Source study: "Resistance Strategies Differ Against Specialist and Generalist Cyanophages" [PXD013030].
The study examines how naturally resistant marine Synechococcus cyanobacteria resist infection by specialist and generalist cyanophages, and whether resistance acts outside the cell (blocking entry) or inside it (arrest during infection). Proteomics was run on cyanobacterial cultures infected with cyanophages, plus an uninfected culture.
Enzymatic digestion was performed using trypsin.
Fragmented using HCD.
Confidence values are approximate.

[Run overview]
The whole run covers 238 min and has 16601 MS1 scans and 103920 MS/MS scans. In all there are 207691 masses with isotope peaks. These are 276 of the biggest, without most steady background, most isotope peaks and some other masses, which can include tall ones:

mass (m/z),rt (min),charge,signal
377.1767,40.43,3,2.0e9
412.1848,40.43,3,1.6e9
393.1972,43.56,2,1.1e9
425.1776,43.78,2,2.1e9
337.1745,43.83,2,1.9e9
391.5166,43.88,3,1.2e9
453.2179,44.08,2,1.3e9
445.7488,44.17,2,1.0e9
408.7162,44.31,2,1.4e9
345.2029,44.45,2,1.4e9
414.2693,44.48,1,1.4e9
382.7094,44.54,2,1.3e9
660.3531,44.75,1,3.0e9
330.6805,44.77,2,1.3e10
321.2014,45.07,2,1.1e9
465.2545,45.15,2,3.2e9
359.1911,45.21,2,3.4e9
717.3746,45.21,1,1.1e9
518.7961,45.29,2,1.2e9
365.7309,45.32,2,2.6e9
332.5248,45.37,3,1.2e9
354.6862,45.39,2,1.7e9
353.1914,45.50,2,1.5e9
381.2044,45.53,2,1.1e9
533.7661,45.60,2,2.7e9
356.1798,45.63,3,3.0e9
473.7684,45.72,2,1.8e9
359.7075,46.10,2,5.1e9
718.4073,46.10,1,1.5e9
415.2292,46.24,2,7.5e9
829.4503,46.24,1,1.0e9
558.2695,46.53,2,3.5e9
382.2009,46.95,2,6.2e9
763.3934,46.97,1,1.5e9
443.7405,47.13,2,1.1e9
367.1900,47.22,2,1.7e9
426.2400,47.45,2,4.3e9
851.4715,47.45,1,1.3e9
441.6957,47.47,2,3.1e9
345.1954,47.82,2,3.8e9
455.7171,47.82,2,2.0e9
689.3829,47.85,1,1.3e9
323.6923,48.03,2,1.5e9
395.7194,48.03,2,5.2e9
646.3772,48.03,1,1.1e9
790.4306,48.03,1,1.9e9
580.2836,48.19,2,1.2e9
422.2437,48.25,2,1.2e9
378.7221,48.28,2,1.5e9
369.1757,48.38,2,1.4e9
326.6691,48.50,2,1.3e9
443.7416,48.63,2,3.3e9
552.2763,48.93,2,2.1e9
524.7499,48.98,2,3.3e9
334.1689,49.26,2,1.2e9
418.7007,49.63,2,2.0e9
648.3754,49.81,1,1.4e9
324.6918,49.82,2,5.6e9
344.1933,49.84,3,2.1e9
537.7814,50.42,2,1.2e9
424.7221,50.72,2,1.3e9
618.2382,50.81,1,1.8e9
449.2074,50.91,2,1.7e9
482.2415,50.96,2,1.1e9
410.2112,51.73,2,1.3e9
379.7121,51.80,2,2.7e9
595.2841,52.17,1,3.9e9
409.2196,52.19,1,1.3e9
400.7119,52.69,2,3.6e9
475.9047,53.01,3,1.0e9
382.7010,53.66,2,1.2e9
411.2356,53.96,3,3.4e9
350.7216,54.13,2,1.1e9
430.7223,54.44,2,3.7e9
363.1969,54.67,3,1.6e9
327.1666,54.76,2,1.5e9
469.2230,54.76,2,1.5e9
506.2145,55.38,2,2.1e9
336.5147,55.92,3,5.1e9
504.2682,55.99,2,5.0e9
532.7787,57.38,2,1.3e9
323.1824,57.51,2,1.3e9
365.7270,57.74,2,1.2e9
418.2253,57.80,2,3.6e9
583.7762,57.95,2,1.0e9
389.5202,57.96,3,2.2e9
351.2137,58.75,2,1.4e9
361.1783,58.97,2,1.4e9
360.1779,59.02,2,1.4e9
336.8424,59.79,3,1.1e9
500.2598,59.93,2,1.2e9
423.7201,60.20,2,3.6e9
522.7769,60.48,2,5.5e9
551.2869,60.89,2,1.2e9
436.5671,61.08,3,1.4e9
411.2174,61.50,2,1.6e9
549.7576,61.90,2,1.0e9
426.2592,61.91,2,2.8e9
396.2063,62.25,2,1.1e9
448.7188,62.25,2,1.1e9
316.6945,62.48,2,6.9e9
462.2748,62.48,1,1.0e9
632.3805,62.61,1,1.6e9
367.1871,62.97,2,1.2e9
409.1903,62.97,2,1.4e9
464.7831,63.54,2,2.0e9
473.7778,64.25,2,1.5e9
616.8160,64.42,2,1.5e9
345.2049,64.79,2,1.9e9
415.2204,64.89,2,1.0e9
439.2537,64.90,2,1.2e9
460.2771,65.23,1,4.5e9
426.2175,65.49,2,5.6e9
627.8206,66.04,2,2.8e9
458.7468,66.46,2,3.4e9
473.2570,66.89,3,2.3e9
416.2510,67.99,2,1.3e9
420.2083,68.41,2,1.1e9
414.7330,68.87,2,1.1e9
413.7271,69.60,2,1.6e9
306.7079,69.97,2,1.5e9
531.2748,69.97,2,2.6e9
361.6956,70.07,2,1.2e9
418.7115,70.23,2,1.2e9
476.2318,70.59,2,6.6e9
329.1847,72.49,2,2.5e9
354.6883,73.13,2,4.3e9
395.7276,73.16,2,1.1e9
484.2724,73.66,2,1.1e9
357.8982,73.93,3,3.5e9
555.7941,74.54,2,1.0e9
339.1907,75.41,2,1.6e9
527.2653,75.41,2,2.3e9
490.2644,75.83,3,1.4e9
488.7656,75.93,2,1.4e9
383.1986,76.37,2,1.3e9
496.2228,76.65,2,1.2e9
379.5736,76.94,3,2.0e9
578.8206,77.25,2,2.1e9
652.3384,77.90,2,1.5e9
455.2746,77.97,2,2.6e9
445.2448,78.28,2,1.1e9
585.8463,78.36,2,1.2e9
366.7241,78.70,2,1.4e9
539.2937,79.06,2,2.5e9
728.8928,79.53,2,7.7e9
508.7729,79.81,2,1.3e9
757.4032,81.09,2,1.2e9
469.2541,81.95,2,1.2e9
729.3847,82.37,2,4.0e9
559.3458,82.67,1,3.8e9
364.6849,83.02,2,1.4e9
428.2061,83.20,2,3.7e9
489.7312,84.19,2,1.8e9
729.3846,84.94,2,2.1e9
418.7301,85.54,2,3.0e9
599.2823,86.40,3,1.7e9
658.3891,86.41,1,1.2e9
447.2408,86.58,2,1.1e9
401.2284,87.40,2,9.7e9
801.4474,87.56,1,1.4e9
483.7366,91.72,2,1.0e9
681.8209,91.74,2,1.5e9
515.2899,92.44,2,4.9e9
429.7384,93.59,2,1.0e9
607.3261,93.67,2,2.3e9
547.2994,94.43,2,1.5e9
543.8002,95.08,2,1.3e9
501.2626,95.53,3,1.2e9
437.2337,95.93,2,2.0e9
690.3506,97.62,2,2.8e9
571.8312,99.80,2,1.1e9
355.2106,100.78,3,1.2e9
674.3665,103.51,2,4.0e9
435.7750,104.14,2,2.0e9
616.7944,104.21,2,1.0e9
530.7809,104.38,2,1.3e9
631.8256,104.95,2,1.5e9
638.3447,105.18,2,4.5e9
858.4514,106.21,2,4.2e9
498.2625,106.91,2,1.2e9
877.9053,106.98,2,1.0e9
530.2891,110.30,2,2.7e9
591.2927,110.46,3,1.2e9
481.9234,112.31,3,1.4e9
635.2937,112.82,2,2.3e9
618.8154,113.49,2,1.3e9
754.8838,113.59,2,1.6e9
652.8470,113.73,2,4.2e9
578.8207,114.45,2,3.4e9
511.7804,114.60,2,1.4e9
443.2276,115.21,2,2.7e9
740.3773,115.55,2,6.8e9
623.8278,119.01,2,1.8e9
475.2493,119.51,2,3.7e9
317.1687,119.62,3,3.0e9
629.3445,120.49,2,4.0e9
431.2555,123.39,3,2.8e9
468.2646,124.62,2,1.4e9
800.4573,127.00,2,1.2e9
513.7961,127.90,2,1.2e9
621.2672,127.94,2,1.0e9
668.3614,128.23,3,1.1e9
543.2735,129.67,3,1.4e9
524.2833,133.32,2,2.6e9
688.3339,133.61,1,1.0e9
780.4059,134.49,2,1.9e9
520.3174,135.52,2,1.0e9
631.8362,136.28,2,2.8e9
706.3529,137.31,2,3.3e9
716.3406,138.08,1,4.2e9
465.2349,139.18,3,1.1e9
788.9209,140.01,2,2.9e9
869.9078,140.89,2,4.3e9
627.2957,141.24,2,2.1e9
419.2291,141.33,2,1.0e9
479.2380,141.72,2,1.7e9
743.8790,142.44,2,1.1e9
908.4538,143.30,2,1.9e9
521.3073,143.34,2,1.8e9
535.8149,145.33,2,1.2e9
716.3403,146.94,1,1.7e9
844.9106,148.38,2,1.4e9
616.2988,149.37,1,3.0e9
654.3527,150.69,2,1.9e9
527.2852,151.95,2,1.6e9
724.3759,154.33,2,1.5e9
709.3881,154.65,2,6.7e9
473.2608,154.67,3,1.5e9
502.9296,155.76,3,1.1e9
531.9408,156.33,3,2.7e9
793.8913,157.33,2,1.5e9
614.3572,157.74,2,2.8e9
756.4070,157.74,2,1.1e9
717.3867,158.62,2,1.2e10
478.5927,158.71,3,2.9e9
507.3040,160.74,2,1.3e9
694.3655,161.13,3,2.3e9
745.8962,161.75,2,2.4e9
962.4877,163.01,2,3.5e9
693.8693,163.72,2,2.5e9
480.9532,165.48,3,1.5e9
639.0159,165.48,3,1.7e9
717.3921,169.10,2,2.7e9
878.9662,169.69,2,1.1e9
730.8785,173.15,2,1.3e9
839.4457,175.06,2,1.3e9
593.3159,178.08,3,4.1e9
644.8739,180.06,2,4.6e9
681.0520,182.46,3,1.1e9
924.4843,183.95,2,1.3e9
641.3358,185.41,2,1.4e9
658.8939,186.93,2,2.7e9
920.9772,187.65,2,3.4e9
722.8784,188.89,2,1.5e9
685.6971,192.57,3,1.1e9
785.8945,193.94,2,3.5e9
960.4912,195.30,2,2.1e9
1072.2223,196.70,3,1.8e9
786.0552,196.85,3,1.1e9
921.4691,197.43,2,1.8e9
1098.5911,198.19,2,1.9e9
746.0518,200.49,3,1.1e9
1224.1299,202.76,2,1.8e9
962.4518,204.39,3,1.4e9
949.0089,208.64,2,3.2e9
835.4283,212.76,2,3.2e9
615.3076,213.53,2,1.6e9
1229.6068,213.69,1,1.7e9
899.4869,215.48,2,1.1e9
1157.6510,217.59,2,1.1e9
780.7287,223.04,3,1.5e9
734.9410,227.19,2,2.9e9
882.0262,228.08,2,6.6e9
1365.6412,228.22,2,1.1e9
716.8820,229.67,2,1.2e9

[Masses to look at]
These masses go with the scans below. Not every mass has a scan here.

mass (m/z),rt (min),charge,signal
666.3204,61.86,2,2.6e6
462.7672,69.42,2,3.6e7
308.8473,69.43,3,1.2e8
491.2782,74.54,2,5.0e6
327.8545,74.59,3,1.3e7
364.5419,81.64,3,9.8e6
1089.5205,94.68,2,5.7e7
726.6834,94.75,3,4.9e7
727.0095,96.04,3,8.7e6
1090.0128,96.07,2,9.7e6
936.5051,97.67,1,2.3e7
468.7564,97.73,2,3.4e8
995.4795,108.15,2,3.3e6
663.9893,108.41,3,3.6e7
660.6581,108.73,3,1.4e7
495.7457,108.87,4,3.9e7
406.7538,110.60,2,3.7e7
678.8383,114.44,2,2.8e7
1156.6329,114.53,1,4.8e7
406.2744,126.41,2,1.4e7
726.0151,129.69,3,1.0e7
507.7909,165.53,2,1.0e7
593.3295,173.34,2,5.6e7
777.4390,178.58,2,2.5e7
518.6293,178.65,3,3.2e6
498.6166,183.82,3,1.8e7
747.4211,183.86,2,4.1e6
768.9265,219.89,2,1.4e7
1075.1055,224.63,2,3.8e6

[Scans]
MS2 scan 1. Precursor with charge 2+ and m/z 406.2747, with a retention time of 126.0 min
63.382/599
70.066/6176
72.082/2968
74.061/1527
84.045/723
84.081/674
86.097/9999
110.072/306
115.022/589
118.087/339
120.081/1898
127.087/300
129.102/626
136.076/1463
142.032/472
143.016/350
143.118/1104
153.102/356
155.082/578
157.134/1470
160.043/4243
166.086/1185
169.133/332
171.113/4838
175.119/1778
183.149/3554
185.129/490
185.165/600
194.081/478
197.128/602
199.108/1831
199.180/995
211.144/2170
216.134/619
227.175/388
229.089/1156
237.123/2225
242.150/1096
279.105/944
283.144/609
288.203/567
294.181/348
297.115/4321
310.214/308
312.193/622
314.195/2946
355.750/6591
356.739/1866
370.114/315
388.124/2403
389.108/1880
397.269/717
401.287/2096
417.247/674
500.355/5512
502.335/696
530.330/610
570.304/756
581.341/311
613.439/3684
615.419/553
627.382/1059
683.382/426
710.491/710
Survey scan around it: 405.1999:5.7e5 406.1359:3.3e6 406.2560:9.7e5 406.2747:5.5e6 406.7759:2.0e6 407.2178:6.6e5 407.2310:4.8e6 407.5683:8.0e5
Candidates, best first: {"TPIVLLR": "95%"}
Fragment matches: 70.07 imm. P, 72.08 imm. V, 74.06 a1, 86.10 imm. L/I, 171.11 a2, 175.12 y1, 183.15 PI-CO internal, 199.11 b2, 199.18 LL-CO internal, 211.14 PI internal, 227.18 LL internal, 288.20 y2, 294.18 b3-H2O, 310.21 PIV internal, 312.19 b3, 355.75 y6²⁺, 397.27 precursor-H2O²⁺, 401.29 y3, 500.36 y4, 613.44 y5, 710.49 y6

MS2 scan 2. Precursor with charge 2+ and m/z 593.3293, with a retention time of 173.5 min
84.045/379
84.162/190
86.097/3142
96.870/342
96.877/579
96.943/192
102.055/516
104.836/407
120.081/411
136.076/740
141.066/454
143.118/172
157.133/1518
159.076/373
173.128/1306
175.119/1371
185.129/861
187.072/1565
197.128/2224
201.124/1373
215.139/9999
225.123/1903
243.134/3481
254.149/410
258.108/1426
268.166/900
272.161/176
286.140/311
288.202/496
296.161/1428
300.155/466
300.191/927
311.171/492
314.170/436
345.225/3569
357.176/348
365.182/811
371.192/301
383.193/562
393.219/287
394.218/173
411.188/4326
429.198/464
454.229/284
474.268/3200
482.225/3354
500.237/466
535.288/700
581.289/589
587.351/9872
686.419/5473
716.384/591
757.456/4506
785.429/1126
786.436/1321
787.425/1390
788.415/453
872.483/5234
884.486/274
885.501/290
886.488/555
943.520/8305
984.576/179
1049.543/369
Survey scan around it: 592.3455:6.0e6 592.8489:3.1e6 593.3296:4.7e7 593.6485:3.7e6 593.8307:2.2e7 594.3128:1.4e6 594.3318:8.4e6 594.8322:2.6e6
Candidates, best first: {"ELADAVLEGLR": "99%"}
Fragment matches: 84.05 imm. E-H2O, 86.10 imm. L/I, 102.06 a1, 159.08 AD-CO internal, 175.12 y1, 187.07 AD internal, 215.14 a2, 225.12 b2-H2O, 243.13 b2, 258.11 ADA internal, 286.14 DAV internal, 288.20 y2, 296.16 b3-H2O, 300.16 LAD internal, 314.17 b3, 345.23 y3, 357.18 ADAV internal, 371.19 LADA internal, 411.19 b4-H2O, 429.20 b4, 474.27 y4, 482.23 b5-H2O, 500.24 b5, 581.29 b6-H2O, 587.35 y5, 686.42 y6, 757.46 y7, 872.48 y8, 943.52 y9
Likely co-fragmented peptide: ALSIDAGTYVAGFSHLR, charge 3, m/z 593.31; its peaks: 185.13 b2, 272.16 b3, 716.38 y6, 787.43 y7, 886.49 y8

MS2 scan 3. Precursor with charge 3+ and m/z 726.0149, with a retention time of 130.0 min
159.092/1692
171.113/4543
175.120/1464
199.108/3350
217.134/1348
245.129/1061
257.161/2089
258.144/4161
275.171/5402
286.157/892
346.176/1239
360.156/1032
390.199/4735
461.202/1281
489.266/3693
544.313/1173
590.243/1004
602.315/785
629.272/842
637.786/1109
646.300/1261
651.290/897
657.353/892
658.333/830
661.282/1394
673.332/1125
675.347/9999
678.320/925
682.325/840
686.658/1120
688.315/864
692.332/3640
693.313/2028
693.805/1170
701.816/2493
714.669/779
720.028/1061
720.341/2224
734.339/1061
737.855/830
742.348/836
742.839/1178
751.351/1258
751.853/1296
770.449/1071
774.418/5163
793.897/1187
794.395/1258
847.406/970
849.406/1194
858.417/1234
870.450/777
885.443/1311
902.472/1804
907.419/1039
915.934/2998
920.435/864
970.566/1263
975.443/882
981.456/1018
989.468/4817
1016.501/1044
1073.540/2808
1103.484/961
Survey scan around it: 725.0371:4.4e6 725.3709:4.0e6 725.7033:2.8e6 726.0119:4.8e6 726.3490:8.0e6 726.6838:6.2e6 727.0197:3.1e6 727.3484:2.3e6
Candidates, best first: {"TPFDEAKDAQGNQVWVDQK": "99%"}
Fragment matches: 159.09 imm. W, 171.11 a2, 199.11 b2, 217.13 PF-CO internal, 245.13 PF internal, 257.16 y2-H2O, 258.14 y2-NH3, 275.17 y2, 286.16 VW internal, 346.18 b3, 360.16 PFD internal, 390.20 y3, 461.20 b4, 489.27 y4, 590.24 b5, 629.27 b12-NH3²⁺, 637.79 b12²⁺, 661.28 b6, 675.35 y5, 692.33 y18³⁺, 701.82 b13²⁺, 720.34 precursor-NH3³⁺, 742.35 b14-H2O²⁺, 742.84 b14-NH3²⁺, 751.35 b14²⁺, 751.85 b14²⁺ 13C, 774.42 y6, 793.90 y14²⁺, 794.40 y14²⁺ 13C, 858.42 y15²⁺, 885.44 y7-NH3, 902.47 y7, 907.42 y16-NH3²⁺, 915.93 y16²⁺, 975.44 b9, 989.47 y17²⁺, 1073.54 y9

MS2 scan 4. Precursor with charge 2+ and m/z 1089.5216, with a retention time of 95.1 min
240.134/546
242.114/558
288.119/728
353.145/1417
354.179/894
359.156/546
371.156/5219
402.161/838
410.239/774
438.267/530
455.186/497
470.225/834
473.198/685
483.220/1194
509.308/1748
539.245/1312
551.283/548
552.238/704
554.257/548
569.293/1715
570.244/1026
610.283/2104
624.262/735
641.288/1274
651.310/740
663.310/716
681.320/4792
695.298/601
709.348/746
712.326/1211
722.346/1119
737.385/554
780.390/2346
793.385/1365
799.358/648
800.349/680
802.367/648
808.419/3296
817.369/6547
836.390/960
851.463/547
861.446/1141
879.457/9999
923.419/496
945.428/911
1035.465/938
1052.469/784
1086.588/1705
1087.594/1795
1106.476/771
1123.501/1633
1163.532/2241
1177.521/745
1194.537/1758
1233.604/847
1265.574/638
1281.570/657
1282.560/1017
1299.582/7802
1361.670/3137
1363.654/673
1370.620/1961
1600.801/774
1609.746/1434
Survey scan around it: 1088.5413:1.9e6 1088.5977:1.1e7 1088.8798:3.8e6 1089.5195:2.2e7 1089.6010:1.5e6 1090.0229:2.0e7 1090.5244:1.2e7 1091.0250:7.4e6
Candidates, best first: {"VVPGSEPAAAPQEQPAANSEAAS": "90%"}
Fragment matches: 240.13 PAA internal, 242.11 PGS internal, 288.12 SEA internal, 354.18 PAAN internal, 359.16 y4-H2O, 371.16 PGSE internal, 402.16 ANSE internal, 483.22 PQEQ internal, 539.25 PGSEPA internal, 551.28 b6-H2O, 569.29 b6, 651.31 PQEQPA internal, 737.39 b8, 799.36 y9-H2O, 800.35 y9-NH3, 808.42 b9, 817.37 y9, 851.46 a10, 861.45 b10-H2O, 879.46 b10, 945.43 y10, 1233.60 b13, 1281.57 y13-H2O, 1282.56 y13-NH3, 1299.58 y13, 1361.67 b14, 1370.62 y14, 1600.80 b17, 1609.75 y17

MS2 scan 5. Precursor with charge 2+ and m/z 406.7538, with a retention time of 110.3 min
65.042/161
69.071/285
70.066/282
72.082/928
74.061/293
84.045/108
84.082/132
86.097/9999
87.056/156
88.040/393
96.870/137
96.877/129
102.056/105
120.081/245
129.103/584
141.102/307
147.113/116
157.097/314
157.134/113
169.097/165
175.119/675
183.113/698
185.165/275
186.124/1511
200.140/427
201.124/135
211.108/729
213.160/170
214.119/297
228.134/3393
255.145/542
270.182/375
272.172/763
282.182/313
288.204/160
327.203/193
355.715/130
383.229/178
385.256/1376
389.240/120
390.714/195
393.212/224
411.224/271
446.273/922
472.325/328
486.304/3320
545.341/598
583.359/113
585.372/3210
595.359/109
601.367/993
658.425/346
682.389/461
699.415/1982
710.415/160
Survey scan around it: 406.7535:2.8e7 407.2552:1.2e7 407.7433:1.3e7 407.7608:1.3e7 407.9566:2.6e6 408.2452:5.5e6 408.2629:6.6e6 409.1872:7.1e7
Candidates, best first: {"INVTLPR": "99%"}
Fragment matches: 70.07 imm. P, 72.08 imm. V, 74.06 imm. T, 86.10 imm. L/I, 87.06 imm. N, 175.12 y1, 183.11 VT-H2O internal, 186.12 NV-CO internal, 200.14 a2, 201.12 VT internal, 211.11 b2-NH3, 214.12 NV internal, 228.13 b2, 255.15 y2-NH3, 272.17 y2, 327.20 b3, 385.26 y3, 411.22 b4-NH3, 486.30 y4, 585.37 y5, 682.39 y6-NH3, 699.42 y6

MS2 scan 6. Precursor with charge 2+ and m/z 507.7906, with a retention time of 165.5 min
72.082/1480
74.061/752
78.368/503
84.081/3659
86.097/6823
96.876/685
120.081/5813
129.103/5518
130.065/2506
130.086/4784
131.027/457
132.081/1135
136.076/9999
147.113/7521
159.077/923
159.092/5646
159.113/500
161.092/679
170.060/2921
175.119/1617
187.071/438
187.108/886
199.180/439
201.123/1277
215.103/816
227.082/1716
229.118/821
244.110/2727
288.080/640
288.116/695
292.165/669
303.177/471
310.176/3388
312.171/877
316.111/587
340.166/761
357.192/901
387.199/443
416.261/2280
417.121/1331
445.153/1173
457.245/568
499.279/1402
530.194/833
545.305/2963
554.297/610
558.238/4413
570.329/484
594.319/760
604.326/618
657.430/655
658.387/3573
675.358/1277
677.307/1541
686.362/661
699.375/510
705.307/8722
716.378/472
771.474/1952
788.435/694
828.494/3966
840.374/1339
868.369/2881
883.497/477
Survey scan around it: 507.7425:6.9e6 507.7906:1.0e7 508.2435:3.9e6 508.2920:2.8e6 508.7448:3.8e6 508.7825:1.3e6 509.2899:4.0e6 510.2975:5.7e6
Candidates, best first: {"WGLLEIQR": "99%"}
Fragment matches: 86.10 imm. L/I, 159.09 imm. W, 175.12 y1, 244.11 b2, 303.18 y2, 357.19 b3, 416.26 y3, 499.28 precursor-NH3²⁺, 545.31 y4, 658.39 y5, 771.47 y6, 828.49 y7

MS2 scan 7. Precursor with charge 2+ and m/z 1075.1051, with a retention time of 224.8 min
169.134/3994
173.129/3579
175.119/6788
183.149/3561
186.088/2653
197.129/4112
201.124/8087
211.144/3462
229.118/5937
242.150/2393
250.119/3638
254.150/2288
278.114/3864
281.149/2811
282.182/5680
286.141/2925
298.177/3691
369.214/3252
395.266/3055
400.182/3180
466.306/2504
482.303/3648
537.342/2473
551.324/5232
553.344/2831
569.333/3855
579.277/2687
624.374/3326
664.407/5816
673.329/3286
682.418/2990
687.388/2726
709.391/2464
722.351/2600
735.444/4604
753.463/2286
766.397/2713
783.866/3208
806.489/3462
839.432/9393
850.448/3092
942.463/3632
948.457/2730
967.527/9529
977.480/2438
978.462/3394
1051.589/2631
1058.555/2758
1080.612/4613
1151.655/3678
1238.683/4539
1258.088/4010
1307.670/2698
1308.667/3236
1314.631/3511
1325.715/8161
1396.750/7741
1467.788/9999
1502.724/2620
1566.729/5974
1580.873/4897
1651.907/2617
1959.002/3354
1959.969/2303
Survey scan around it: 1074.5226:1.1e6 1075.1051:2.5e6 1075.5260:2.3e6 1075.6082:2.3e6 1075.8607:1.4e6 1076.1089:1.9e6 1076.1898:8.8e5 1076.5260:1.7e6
Candidates, best first: {"TVSPLALAASSAIKPVTFNYV": "99%"}
Fragment matches: 169.13 PV-CO internal, 173.13 a2, 183.15 PL-CO internal, 197.13 PV internal, 201.12 b2, 211.14 PL internal, 250.12 NY-CO internal, 278.11 NY internal, 281.15 y2, 282.18 PLA internal, 298.18 SPL internal, 369.21 SPLA internal, 395.27 PLAL internal, 466.31 PLALA internal, 537.34 PLALAA internal, 551.32 b6-H2O, 569.33 b6, 664.41 b7-H2O, 682.42 b7, 722.35 PVTFNY internal, 735.44 b8-H2O, 839.43 y7, 967.53 y8, 1051.59 b12-H2O, 1080.61 y9, 1151.66 y10, 1238.68 y11, 1325.72 y12, 1396.75 y13, 1467.79 y14, 1580.87 y15, 1651.91 y16

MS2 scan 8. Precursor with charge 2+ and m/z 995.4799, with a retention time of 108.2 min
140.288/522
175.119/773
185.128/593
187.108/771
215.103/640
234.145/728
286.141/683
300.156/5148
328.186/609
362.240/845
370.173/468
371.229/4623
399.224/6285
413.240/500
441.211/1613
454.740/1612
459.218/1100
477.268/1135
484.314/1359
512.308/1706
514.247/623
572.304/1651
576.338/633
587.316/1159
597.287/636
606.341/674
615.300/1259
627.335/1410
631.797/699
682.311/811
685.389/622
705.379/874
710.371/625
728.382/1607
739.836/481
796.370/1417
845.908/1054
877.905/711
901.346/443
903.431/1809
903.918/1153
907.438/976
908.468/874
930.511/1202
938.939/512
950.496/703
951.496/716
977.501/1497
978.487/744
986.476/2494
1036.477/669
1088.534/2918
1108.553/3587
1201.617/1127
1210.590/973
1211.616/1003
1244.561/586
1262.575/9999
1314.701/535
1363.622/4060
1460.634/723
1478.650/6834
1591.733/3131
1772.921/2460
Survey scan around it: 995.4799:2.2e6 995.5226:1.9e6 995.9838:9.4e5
Candidates, best first: {"LADVIDTPEESDEVDKSK": "99%"}
Fragment matches: 185.13 b2, 187.11 DV-CO internal, 215.10 DV internal, 234.15 y2, 286.14 ADV internal, 300.16 b3, 328.19 DVI internal, 362.24 y3, 371.23 a4, 399.22 b4, 477.27 y4, 484.31 a5, 512.31 b5, 576.34 y5, 627.34 b6, 631.80 y11²⁺, 682.31 y12²⁺, 705.38 y6, 710.37 b7-H2O, 728.38 b7, 739.84 y13²⁺, 796.37 y14²⁺, 845.91 y15²⁺, 907.44 y8, 938.94 y17²⁺, 986.48 precursor-H2O²⁺, 1036.48 y9, 1244.56 y11-H2O, 1262.58 y11, 1363.62 y12, 1460.63 y13-H2O, 1478.65 y13, 1591.73 y14

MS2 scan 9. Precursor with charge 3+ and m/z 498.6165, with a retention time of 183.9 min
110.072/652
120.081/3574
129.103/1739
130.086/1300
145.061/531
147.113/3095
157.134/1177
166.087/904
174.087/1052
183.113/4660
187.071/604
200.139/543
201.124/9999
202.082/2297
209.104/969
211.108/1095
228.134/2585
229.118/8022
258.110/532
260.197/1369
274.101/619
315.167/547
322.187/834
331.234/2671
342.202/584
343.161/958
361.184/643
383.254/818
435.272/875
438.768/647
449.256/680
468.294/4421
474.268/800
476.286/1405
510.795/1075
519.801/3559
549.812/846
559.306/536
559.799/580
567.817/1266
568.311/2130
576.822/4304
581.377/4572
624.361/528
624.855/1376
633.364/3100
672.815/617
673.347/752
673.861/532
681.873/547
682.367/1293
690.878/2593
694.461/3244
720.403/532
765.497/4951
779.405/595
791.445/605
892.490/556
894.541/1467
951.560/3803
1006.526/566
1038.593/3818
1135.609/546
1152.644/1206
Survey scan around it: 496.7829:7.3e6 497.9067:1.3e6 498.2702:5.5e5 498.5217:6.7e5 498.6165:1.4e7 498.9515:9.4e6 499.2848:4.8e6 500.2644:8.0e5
Candidates, best first: {"LDLNSGEALLHALK": "99%"}
Fragment matches: 110.07 imm. H, 129.10 y1-H2O, 130.09 y1-NH3, 145.06 SG internal, 147.11 y1, 174.09 NS-CO internal, 187.07 GE internal, 200.14 LN-CO internal, 201.12 a2, 202.08 NS internal, 209.10 HA internal, 211.11 b2-H2O, 228.13 LN internal, 229.12 b2, 258.11 GEA internal, 260.20 y2, 315.17 LNS internal, 322.19 LHA internal, 331.23 y3, 342.20 b3, 343.16 DLN internal, 383.25 y7²⁺, 435.27 ALLH internal, 438.77 y8-H2O²⁺, 468.29 y4, 476.29 y9²⁺, 510.80 y10-H2O²⁺, 519.80 y10²⁺, 567.82 y11-H2O²⁺, 568.31 y11-NH3²⁺, 576.82 y11²⁺, 581.38 y5, 624.36 y12-H2O²⁺, 624.86 y12-NH3²⁺, 633.36 y12²⁺, 681.87 y13-H2O²⁺, 682.37 y13-NH3²⁺, 690.88 y13²⁺, 694.46 y6, 765.50 y7, 894.54 y8, 951.56 y9, 1038.59 y10, 1135.61 y11-NH3, 1152.64 y11

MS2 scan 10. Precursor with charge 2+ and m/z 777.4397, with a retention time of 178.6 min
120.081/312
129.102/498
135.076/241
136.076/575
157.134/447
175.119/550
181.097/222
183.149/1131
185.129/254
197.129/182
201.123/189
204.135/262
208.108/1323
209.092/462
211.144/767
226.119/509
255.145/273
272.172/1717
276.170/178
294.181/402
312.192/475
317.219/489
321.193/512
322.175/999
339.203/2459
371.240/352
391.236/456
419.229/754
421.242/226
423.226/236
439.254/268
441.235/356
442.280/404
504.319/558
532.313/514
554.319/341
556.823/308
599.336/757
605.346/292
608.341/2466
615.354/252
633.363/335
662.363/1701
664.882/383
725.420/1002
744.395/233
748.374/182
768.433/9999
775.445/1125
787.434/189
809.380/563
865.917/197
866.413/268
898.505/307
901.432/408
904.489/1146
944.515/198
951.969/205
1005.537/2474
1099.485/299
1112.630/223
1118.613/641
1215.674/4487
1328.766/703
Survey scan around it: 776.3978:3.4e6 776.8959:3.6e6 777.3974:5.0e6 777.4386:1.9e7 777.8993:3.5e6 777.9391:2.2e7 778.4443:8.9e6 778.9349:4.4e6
Candidates, best first: {"QPIPLTELGYAVPR": "99%"}
Fragment matches: 136.08 imm. Y, 175.12 y1, 183.15 PI-CO internal, 197.13 VP internal, 208.11 b2-H2O, 209.09 b2-NH3, 211.14 PI internal, 226.12 b2, 255.15 y2-NH3, 272.17 y2, 294.18 PLT-H2O internal, 312.19 PLT internal, 321.19 b3-H2O, 322.18 b3-NH3, 339.20 b3, 371.24 y3, 419.23 b4-NH3, 441.24 PLTE internal, 442.28 y4, 532.31 b5-NH3, 554.32 PLTEL internal, 599.34 y11-H2O²⁺, 605.35 y5, 608.34 y11²⁺, 633.36 b6-NH3, 662.36 y6, 664.88 y12²⁺, 768.43 precursor-H2O²⁺, 775.45 y7, 904.49 y8, 1005.54 y9, 1118.61 y10, 1215.67 y11, 1328.77 y12

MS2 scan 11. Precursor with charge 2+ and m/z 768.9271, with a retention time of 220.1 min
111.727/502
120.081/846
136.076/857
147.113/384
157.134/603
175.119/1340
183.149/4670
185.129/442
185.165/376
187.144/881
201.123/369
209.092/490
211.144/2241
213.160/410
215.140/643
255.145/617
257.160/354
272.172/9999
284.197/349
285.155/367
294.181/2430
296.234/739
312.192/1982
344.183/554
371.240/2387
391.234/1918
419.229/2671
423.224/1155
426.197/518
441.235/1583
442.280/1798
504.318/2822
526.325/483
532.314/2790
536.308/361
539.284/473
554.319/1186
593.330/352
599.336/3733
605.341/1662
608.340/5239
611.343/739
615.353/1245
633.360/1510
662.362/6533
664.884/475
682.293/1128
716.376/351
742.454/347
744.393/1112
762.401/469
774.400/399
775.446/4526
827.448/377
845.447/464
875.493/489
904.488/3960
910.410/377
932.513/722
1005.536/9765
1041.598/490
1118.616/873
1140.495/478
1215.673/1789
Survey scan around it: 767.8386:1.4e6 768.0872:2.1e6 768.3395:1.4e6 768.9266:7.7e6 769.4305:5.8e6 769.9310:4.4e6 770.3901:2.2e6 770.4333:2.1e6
Compared with scan 10, this peptide measures about 17.03 Da lighter. Shared peaks include that scan's y6, y7, y8, y9, y10, y11, y11²⁺ and y12²⁺. Moved by the same mass: scan 10's b2 to 209.09.
Candidates, best first: {"[Gln->pyro-Glu]-QPIPLTELGYAVPR": "99%"}
Fragment matches: 136.08 imm. Y, 175.12 y1, 183.15 PI-CO internal, 187.14 LT-CO internal, 209.09 b2, 211.14 PI internal, 215.14 LT internal, 255.15 y2-NH3, 272.17 y2, 294.18 a3, 312.19 PLT internal, 344.18 LTE internal, 371.24 y3, 391.23 a4, 419.23 b4, 441.24 PLTE internal, 442.28 y4, 504.32 a5, 532.31 b5, 554.32 PLTEL internal, 599.34 y11-H2O²⁺, 605.34 y5, 608.34 y11²⁺, 611.34 PLTELG internal, 615.35 b6-H2O, 633.36 b6, 662.36 y6, 664.88 y12²⁺, 744.39 b7-H2O, 762.40 b7, 775.45 y7, 875.49 b8, 904.49 y8, 932.51 b9, 1005.54 y9, 1118.62 y10, 1215.67 y11

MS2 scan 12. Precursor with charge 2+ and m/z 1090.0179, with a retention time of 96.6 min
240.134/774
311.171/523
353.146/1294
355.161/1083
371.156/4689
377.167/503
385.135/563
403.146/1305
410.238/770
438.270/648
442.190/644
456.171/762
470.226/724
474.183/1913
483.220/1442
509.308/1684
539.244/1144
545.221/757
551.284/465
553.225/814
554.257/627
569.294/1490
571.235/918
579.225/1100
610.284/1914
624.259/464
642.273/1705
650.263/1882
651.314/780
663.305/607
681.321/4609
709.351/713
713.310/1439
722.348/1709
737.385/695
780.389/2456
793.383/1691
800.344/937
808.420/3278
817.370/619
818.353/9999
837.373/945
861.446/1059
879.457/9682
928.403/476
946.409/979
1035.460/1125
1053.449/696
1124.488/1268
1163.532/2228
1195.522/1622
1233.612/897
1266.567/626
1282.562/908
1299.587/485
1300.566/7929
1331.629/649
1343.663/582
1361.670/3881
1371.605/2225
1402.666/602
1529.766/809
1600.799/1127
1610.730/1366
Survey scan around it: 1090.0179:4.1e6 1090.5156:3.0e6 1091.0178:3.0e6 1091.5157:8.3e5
Compared with scan 4, the neutral mass is about 0.99 Da heavier. The peaks in common include scan 4's b6, b8, b9, b10, b13, b14 and b17. Shifted by that mass: that scan's y9 to 818.35, y10 to 946.41, y13 to 1300.57, y14 to 1371.61, y17 to 1610.73.
Candidates, best first: {"VVPGSEPAAAPQEQPAAN[Deamidated]SEAAS": "85%"}
Fragment matches: 240.13 PAA internal, 311.17 PAAA internal, 355.16 PQE internal, 371.16 PGSE internal, 377.17 y4, 403.15 AN[Deamidated]SE internal, 442.19 PAAN[Deamidated]S internal, 483.22 PQEQ internal, 539.24 PGSEPA internal, 551.28 b6-H2O, 569.29 b6, 571.24 PAAN[Deamidated]SE internal, 579.23 y6, 650.26 y7, 651.31 PQEQPA internal, 737.39 b8, 800.34 y9-H2O, 808.42 b9, 818.35 y9, 861.45 b10-H2O, 879.46 b10, 928.40 y10-H2O, 946.41 y10, 1233.61 b13, 1282.56 y13-H2O, 1300.57 y13, 1343.66 b14-H2O, 1361.67 b14, 1371.61 y14, 1529.77 b16, 1600.80 b17, 1610.73 y17

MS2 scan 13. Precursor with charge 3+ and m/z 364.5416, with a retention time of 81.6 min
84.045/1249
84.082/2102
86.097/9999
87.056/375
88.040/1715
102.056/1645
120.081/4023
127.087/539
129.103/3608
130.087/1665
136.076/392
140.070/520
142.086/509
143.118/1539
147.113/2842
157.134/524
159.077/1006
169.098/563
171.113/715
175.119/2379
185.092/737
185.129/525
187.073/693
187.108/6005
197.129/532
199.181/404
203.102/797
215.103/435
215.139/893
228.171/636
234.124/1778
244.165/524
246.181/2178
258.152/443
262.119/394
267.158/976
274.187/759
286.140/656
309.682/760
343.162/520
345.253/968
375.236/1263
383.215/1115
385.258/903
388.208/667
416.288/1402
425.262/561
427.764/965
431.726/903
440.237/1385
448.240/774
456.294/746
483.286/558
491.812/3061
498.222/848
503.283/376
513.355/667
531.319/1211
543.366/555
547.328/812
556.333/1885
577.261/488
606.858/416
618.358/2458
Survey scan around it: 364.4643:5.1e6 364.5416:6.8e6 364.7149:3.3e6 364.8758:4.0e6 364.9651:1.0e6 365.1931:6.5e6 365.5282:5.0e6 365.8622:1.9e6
Candidates, best first: {"VKGEFDAVVK": "99%"}
Fragment matches: 84.05 imm. E-H2O, 84.08 imm. K-NH3, 88.04 imm. D, 102.06 imm. E, 120.08 imm. F, 129.10 y1-H2O, 130.09 y1-NH3, 147.11 y1, 228.17 b2, 246.18 y2, 345.25 y3, 416.29 y4, 531.32 y5

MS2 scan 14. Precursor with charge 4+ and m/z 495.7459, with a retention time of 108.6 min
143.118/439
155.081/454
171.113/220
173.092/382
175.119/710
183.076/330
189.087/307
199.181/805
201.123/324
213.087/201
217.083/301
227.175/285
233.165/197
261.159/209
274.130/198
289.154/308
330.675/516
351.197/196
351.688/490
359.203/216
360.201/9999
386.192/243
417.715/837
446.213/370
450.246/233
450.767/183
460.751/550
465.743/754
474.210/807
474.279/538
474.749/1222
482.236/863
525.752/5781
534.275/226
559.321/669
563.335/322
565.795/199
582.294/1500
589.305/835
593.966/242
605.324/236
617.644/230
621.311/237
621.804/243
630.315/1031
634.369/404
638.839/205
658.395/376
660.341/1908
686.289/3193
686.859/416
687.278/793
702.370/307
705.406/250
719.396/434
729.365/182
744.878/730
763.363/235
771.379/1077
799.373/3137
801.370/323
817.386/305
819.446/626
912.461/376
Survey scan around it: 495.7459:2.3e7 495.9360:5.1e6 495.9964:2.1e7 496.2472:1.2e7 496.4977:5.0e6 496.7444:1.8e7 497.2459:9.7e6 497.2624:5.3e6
Candidates, best first: {"EAGPHPDILSEDPAGYRR": "99%"}
Fragment matches: 155.08 GP internal, 173.09 a2, 175.12 y1, 183.08 b2-H2O, 189.09 SE-CO internal, 199.18 IL-CO internal, 201.12 LS internal, 213.09 PD internal, 217.08 SE internal, 227.18 IL internal, 351.69 y6-NH3²⁺, 360.20 y6²⁺, 417.72 y7²⁺, 465.74 b9²⁺, 474.21 b5-H2O, 482.24 y8²⁺, 525.75 y9²⁺, 534.28 y4-NH3, 582.29 y10²⁺, 593.97 y16³⁺, 617.64 y17³⁺, 638.84 y11²⁺, 686.29 b7-H2O, 702.37 y6-NH3, 719.40 y6, 744.88 y13²⁺, 799.37 b8-H2O, 817.39 b8, 912.46 b9-H2O

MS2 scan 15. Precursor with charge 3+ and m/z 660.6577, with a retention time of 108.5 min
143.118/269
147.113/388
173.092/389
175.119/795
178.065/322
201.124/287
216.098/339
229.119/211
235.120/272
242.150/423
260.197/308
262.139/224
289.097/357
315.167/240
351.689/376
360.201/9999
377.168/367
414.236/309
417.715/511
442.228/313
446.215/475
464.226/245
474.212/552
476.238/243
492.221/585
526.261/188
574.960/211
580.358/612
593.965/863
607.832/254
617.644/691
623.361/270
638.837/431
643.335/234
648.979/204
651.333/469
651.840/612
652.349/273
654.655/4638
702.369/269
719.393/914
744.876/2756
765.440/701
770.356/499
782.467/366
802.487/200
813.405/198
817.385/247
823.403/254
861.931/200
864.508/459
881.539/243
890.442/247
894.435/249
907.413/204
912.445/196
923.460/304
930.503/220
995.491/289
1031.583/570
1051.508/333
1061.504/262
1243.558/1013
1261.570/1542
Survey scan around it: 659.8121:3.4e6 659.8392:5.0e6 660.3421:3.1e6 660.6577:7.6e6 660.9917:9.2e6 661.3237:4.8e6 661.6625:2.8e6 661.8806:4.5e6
Same neutral mass as scan 14, at another charge and at about the same time. Recurring here: that scan's y1, y6, y6²⁺, y7²⁺, y11²⁺, y13²⁺, y16³⁺ and y17³⁺.
Candidates, best first: {"EAGPHPDILSEDPAGYRR": "99%"}
Fragment matches: 173.09 a2, 175.12 y1, 201.12 LS internal, 229.12 DI internal, 235.12 PH internal, 351.69 y6-NH3²⁺, 360.20 y6²⁺, 417.72 y7²⁺, 464.23 a5, 474.21 b5-H2O, 492.22 b5, 574.96 y15³⁺, 593.97 y16³⁺, 617.64 y17³⁺, 638.84 y11²⁺, 654.66 precursor-H2O³⁺, 702.37 y6-NH3, 719.39 y6, 744.88 y13²⁺, 813.41 y14²⁺, 817.39 b8, 861.93 y15²⁺, 890.44 y16²⁺, 1243.56 b12-H2O, 1261.57 b12

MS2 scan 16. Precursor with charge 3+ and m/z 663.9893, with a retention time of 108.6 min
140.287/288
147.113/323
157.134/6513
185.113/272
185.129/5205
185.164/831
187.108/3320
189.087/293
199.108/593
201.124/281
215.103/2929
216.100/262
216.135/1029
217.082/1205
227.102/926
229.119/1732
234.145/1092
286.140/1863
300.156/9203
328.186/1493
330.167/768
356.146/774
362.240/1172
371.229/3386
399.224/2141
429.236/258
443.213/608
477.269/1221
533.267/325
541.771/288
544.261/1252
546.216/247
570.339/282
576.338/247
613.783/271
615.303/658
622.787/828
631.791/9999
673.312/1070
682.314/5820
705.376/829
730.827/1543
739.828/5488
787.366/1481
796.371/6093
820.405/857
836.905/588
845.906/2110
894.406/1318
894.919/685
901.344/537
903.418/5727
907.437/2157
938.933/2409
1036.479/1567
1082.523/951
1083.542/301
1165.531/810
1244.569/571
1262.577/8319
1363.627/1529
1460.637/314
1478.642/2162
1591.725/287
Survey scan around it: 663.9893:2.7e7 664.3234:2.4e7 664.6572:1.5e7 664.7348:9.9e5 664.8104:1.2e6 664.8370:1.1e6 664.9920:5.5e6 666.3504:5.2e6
Same neutral mass as scan 8, in a different charge state and at about the same time. The peaks in common include that scan's y12, y12²⁺, y13, y13²⁺, y14, y14²⁺, y15²⁺ and y17²⁺.
Candidates, best first: {"LADVIDTPEESDEVDKSK": "99%"}
Fragment matches: 147.11 y1, 157.13 a2, 185.13 b2, 187.11 DV-CO internal, 189.09 DT-CO internal, 199.11 TP internal, 201.12 ID-CO internal, 215.10 DV internal, 216.14 y2-H2O, 217.08 DT internal, 227.10 PE internal, 229.12 ID internal, 234.15 y2, 286.14 ADV internal, 300.16 b3, 328.19 DVI internal, 330.17 IDT internal, 356.15 PEE internal, 362.24 y3, 371.23 a4, 399.22 b4, 429.24 VIDT internal, 443.21 DVID internal, 477.27 y4, 576.34 y5, 622.79 y11-H2O²⁺, 631.79 y11²⁺, 673.31 y12-H2O²⁺, 682.31 y12²⁺, 705.38 y6, 730.83 y13-H2O²⁺, 739.83 y13²⁺, 787.37 y14-H2O²⁺, 796.37 y14²⁺, 820.41 y7, 836.91 y15-H2O²⁺, 845.91 y15²⁺, 894.41 y16-H2O²⁺, 903.42 y16²⁺, 907.44 y8, 938.93 y17²⁺, 1036.48 y9, 1165.53 y10, 1244.57 y11-H2O, 1262.58 y11, 1363.63 y12, 1460.64 y13-H2O, 1478.64 y13, 1591.73 y14

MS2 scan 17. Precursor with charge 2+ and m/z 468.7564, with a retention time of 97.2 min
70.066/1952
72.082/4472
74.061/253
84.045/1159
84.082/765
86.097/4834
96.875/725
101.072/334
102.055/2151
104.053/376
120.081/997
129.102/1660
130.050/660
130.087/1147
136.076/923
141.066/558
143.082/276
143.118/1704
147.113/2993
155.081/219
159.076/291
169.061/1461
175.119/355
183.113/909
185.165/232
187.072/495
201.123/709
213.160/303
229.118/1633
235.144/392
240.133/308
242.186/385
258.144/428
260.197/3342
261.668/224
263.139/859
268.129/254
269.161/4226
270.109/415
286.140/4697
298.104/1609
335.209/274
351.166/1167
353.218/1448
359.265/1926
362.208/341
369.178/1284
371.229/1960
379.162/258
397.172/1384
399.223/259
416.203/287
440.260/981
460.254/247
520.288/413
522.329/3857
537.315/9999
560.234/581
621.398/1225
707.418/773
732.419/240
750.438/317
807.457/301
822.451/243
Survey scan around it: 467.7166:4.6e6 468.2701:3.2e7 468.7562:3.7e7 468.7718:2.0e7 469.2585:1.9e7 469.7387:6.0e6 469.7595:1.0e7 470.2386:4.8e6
Candidates, best first: {"EGEVYVLK": "99%"}
Fragment matches: 72.08 imm. V, 84.05 imm. E-H2O, 84.08 imm. K-NH3, 86.10 imm. L/I, 102.06 a1, 129.10 y1-H2O, 130.09 y1-NH3, 136.08 imm. Y, 147.11 y1, 159.08 a2, 169.06 b2-H2O, 185.17 VL-CO internal, 187.07 b2, 201.12 EV-CO internal, 213.16 VL internal, 229.12 EV internal, 235.14 VY-CO internal, 242.19 y2-H2O, 260.20 y2, 261.67 y4²⁺, 263.14 VY internal, 268.13 GEV-H2O internal, 286.14 GEV internal, 298.10 b3-H2O, 359.27 y3, 362.21 VYV internal, 397.17 b4-H2O, 522.33 y4, 560.23 b5-H2O, 621.40 y5, 750.44 y6, 807.46 y7

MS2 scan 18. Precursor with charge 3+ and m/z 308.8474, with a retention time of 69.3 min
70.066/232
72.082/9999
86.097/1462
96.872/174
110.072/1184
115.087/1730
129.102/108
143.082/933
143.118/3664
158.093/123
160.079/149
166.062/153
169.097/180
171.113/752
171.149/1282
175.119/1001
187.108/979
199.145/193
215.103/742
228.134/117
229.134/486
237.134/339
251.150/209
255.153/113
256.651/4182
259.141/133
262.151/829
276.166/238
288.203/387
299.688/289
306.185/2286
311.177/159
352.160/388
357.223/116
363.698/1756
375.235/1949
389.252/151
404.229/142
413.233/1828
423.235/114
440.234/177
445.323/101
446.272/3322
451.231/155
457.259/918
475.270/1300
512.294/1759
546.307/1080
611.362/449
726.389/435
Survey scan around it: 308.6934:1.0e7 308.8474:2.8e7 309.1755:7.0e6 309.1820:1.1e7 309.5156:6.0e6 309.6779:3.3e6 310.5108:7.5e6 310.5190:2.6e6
Candidates, best first: {"VVDVHISR": "99%"}
Fragment matches: 72.08 imm. V, 86.10 imm. L/I, 110.07 imm. H, 158.09 y1-NH3, 171.15 a2, 175.12 y1, 187.11 VD-CO internal, 199.15 b2, 215.10 VD internal, 237.13 VH internal, 251.15 HI internal, 256.65 y4²⁺, 262.15 y2, 306.19 y5²⁺, 352.16 DVH internal, 357.22 y3-H2O, 363.70 y6²⁺, 375.24 y3, 404.23 y7-H2O²⁺, 451.23 VDVH internal, 512.29 y4, 611.36 y5, 726.39 y6

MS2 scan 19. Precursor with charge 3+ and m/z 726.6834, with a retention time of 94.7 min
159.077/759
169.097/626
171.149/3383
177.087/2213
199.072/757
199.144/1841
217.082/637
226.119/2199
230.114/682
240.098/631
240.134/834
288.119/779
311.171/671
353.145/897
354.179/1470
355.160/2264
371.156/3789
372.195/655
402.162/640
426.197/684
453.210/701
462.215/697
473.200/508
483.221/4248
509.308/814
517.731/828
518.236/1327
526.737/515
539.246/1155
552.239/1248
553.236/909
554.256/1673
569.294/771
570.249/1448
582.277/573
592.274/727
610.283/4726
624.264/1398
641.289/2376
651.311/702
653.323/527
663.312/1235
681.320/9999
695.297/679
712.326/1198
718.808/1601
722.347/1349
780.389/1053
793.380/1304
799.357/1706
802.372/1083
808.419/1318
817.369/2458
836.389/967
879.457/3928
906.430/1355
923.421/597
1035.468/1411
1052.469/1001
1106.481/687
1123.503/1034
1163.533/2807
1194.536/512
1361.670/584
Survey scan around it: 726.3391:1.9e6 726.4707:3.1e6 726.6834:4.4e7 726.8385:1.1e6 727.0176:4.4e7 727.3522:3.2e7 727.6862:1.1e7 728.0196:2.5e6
The same neutral mass as scan 4, in a different charge state and at about the same time. The peaks in common include that scan's b6, b9, b10, b14 and y9.
Candidates, best first: {"VVPGSEPAAAPQEQPAANSEAAS": "90%"}
Fragment matches: 159.08 y2-H2O, 171.15 a2, 177.09 y2, 199.14 b2, 230.11 y3-H2O, 240.13 PAA internal, 288.12 SEA internal, 311.17 PAAA internal, 354.18 PAAN internal, 355.16 PQE internal, 371.16 PGSE internal, 402.16 ANSE internal, 426.20 APQE internal, 483.22 PQEQ internal, 539.25 PGSEPA internal, 569.29 b6, 570.25 PAANSE internal, 651.31 PQEQPA internal, 799.36 y9-H2O, 808.42 b9, 817.37 y9, 879.46 b10, 1361.67 b14

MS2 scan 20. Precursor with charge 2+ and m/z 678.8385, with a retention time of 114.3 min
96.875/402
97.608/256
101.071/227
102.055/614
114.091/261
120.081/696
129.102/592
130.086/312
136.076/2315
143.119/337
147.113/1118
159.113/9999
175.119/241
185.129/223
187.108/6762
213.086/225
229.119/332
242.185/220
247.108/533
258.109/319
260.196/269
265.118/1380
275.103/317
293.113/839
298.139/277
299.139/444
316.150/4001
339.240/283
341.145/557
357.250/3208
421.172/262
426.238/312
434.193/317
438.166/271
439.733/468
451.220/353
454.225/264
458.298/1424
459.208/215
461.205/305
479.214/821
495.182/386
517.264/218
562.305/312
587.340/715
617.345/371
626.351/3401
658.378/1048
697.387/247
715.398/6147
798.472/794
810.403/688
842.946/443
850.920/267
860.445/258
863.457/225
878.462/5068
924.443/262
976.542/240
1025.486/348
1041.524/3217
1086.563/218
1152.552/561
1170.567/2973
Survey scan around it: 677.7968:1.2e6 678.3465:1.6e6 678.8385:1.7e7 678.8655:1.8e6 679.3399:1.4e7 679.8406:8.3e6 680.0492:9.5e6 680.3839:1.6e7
Candidates, best first: {"SVEYYGAETPLK": "99%"}
Fragment matches: 102.06 imm. E, 129.10 y1-H2O, 130.09 y1-NH3, 136.08 imm. Y, 147.11 y1, 159.11 a2, 187.11 b2, 229.12 VE internal, 242.19 y2-H2O, 258.11 GAE internal, 260.20 y2, 265.12 EY-CO internal, 275.10 EY-H2O internal, 293.11 EY internal, 298.14 b3-H2O, 316.15 b3, 339.24 y3-H2O, 357.25 y3, 421.17 YGAE internal, 439.73 y8²⁺, 451.22 a4, 458.30 y4, 461.21 b4-H2O, 479.21 b4, 587.34 y5, 658.38 y6, 697.39 y7-H2O, 715.40 y7, 860.45 y8-H2O, 878.46 y8, 1041.52 y9, 1152.55 y10-H2O, 1170.57 y10

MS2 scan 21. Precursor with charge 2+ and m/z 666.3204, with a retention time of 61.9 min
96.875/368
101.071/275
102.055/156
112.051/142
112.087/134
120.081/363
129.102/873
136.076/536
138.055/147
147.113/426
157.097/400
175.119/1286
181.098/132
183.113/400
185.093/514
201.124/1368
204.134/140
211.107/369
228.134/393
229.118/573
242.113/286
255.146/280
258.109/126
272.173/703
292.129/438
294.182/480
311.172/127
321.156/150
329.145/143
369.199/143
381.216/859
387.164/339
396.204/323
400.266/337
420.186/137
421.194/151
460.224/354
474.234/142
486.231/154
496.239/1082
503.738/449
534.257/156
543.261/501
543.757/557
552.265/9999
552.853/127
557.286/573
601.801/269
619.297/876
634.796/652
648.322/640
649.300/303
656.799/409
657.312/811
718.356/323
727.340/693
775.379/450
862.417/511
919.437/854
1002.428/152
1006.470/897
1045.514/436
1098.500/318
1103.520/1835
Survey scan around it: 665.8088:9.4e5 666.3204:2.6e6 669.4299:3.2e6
Candidates, best first: {"EVPSGSGVSYGHR": "99%"}
Fragment matches: 102.06 a1, 112.09 imm. R-NH3, 129.10 GV-CO internal, 136.08 imm. Y, 157.10 GV internal, 175.12 y1, 185.09 PS internal, 201.12 a2, 211.11 b2-H2O, 229.12 b2, 242.11 PSG internal, 329.15 PSGS internal, 369.20 y3, 460.22 y9²⁺, 503.74 y10²⁺, 543.26 y11-H2O²⁺, 543.76 y11-NH3²⁺, 552.27 y11²⁺, 601.80 y12²⁺, 619.30 y5, 657.31 precursor-H2O²⁺, 718.36 y6, 775.38 y7, 862.42 y8, 919.44 y9, 1006.47 y10, 1103.52 y11

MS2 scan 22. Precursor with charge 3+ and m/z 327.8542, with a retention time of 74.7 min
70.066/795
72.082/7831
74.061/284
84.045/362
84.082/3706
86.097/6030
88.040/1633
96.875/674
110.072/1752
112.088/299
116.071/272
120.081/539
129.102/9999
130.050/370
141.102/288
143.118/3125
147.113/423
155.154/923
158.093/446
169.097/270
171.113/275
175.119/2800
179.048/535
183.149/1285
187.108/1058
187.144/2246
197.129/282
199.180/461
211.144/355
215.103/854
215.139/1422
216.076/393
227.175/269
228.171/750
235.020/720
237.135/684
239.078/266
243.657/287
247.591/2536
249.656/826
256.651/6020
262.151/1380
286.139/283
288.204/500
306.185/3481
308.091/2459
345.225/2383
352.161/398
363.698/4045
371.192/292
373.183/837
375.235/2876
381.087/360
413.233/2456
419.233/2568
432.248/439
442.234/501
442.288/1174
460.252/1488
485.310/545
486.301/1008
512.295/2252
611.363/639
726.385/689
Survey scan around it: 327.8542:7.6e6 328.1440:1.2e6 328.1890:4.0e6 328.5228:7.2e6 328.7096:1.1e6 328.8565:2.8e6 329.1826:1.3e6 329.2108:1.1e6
Relative to scan 18, this peptide measures about 57.02 Da heavier. The peaks in common include that scan's y2, y3, y4, y4²⁺, y5, y5²⁺, y6 and y6²⁺.
Candidates, best first: {"[Carbamidomethyl]-VVDVHISR": "90%"}
Fragment matches: 72.08 imm. V, 86.10 imm. L/I, 88.04 imm. D, 110.07 imm. H, 112.09 imm. R-NH3, 129.10 a1, 158.09 y1-NH3, 175.12 y1, 187.11 VD-CO internal, 215.10 VD internal, 228.17 a2, 237.14 VH internal, 256.65 y4²⁺, 262.15 y2, 306.19 y5²⁺, 352.16 DVH internal, 363.70 y6²⁺, 371.19 b3, 375.24 y3, 413.23 y7²⁺, 512.30 y4, 611.36 y5, 726.39 y6

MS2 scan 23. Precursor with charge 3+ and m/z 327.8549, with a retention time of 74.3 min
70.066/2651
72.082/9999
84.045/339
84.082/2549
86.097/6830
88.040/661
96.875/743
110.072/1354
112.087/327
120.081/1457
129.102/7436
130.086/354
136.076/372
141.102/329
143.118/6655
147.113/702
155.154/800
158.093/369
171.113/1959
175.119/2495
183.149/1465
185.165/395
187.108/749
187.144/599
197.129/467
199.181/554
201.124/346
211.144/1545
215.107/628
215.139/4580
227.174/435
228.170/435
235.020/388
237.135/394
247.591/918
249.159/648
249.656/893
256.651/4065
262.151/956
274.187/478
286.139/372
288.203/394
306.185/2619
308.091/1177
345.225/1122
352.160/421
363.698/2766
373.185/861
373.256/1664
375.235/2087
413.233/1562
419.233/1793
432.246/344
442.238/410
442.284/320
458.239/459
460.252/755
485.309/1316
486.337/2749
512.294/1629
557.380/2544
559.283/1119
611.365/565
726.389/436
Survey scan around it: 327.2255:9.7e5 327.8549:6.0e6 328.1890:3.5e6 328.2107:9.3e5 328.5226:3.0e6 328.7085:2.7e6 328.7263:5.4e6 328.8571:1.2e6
Same precursor as scan 22 and at about the same time. Recurring here: scan 22's y3, y4, y4²⁺, y5, y5²⁺, y6, y6²⁺ and y7²⁺.
Candidates, best first: {"[Carbamidomethyl]-VVDVHISR": "85%"}
Fragment matches: 72.08 imm. V, 86.10 imm. L/I, 88.04 imm. D, 110.07 imm. H, 112.09 imm. R-NH3, 129.10 a1, 158.09 y1-NH3, 175.12 y1, 201.12 IS internal, 228.17 a2, 237.14 VH internal, 256.65 y4²⁺, 262.15 y2, 306.19 y5²⁺, 352.16 DVH internal, 363.70 y6²⁺, 375.24 y3, 413.23 y7²⁺, 512.29 y4, 611.37 y5, 726.39 y6

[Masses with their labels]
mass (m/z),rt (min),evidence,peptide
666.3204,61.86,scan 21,EVPSGSGVSYGHR
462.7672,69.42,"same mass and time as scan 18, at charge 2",VVDVHISR
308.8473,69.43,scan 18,VVDVHISR
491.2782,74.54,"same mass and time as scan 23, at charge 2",[Carbamidomethyl]-VVDVHISR
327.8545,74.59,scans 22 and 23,[Carbamidomethyl]-VVDVHISR
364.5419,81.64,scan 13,VKGEFDAVVK
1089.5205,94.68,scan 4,VVPGSEPAAAPQEQPAANSEAAS
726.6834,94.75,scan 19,VVPGSEPAAAPQEQPAANSEAAS
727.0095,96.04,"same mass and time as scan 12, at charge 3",VVPGSEPAAAPQEQPAAN[Deamidated]SEAAS
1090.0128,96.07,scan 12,VVPGSEPAAAPQEQPAAN[Deamidated]SEAAS
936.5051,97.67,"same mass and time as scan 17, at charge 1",EGEVYVLK
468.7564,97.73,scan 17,EGEVYVLK
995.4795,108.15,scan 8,LADVIDTPEESDEVDKSK
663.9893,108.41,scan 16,LADVIDTPEESDEVDKSK
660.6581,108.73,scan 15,EAGPHPDILSEDPAGYRR
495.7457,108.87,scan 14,EAGPHPDILSEDPAGYRR
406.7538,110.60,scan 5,INVTLPR
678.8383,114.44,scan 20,SVEYYGAETPLK
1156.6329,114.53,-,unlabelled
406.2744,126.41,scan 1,TPIVLLR
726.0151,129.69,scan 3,TPFDEAKDAQGNQVWVDQK
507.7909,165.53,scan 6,WGLLEIQR
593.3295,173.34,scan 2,ELADAVLEGLR
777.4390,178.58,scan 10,QPIPLTELGYAVPR
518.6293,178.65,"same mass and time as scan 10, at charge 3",QPIPLTELGYAVPR
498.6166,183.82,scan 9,LDLNSGEALLHALK
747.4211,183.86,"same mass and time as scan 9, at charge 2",LDLNSGEALLHALK
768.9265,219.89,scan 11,[Gln->pyro-Glu]-QPIPLTELGYAVPR
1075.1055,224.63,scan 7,TVSPLALAASSAIKPVTFNYV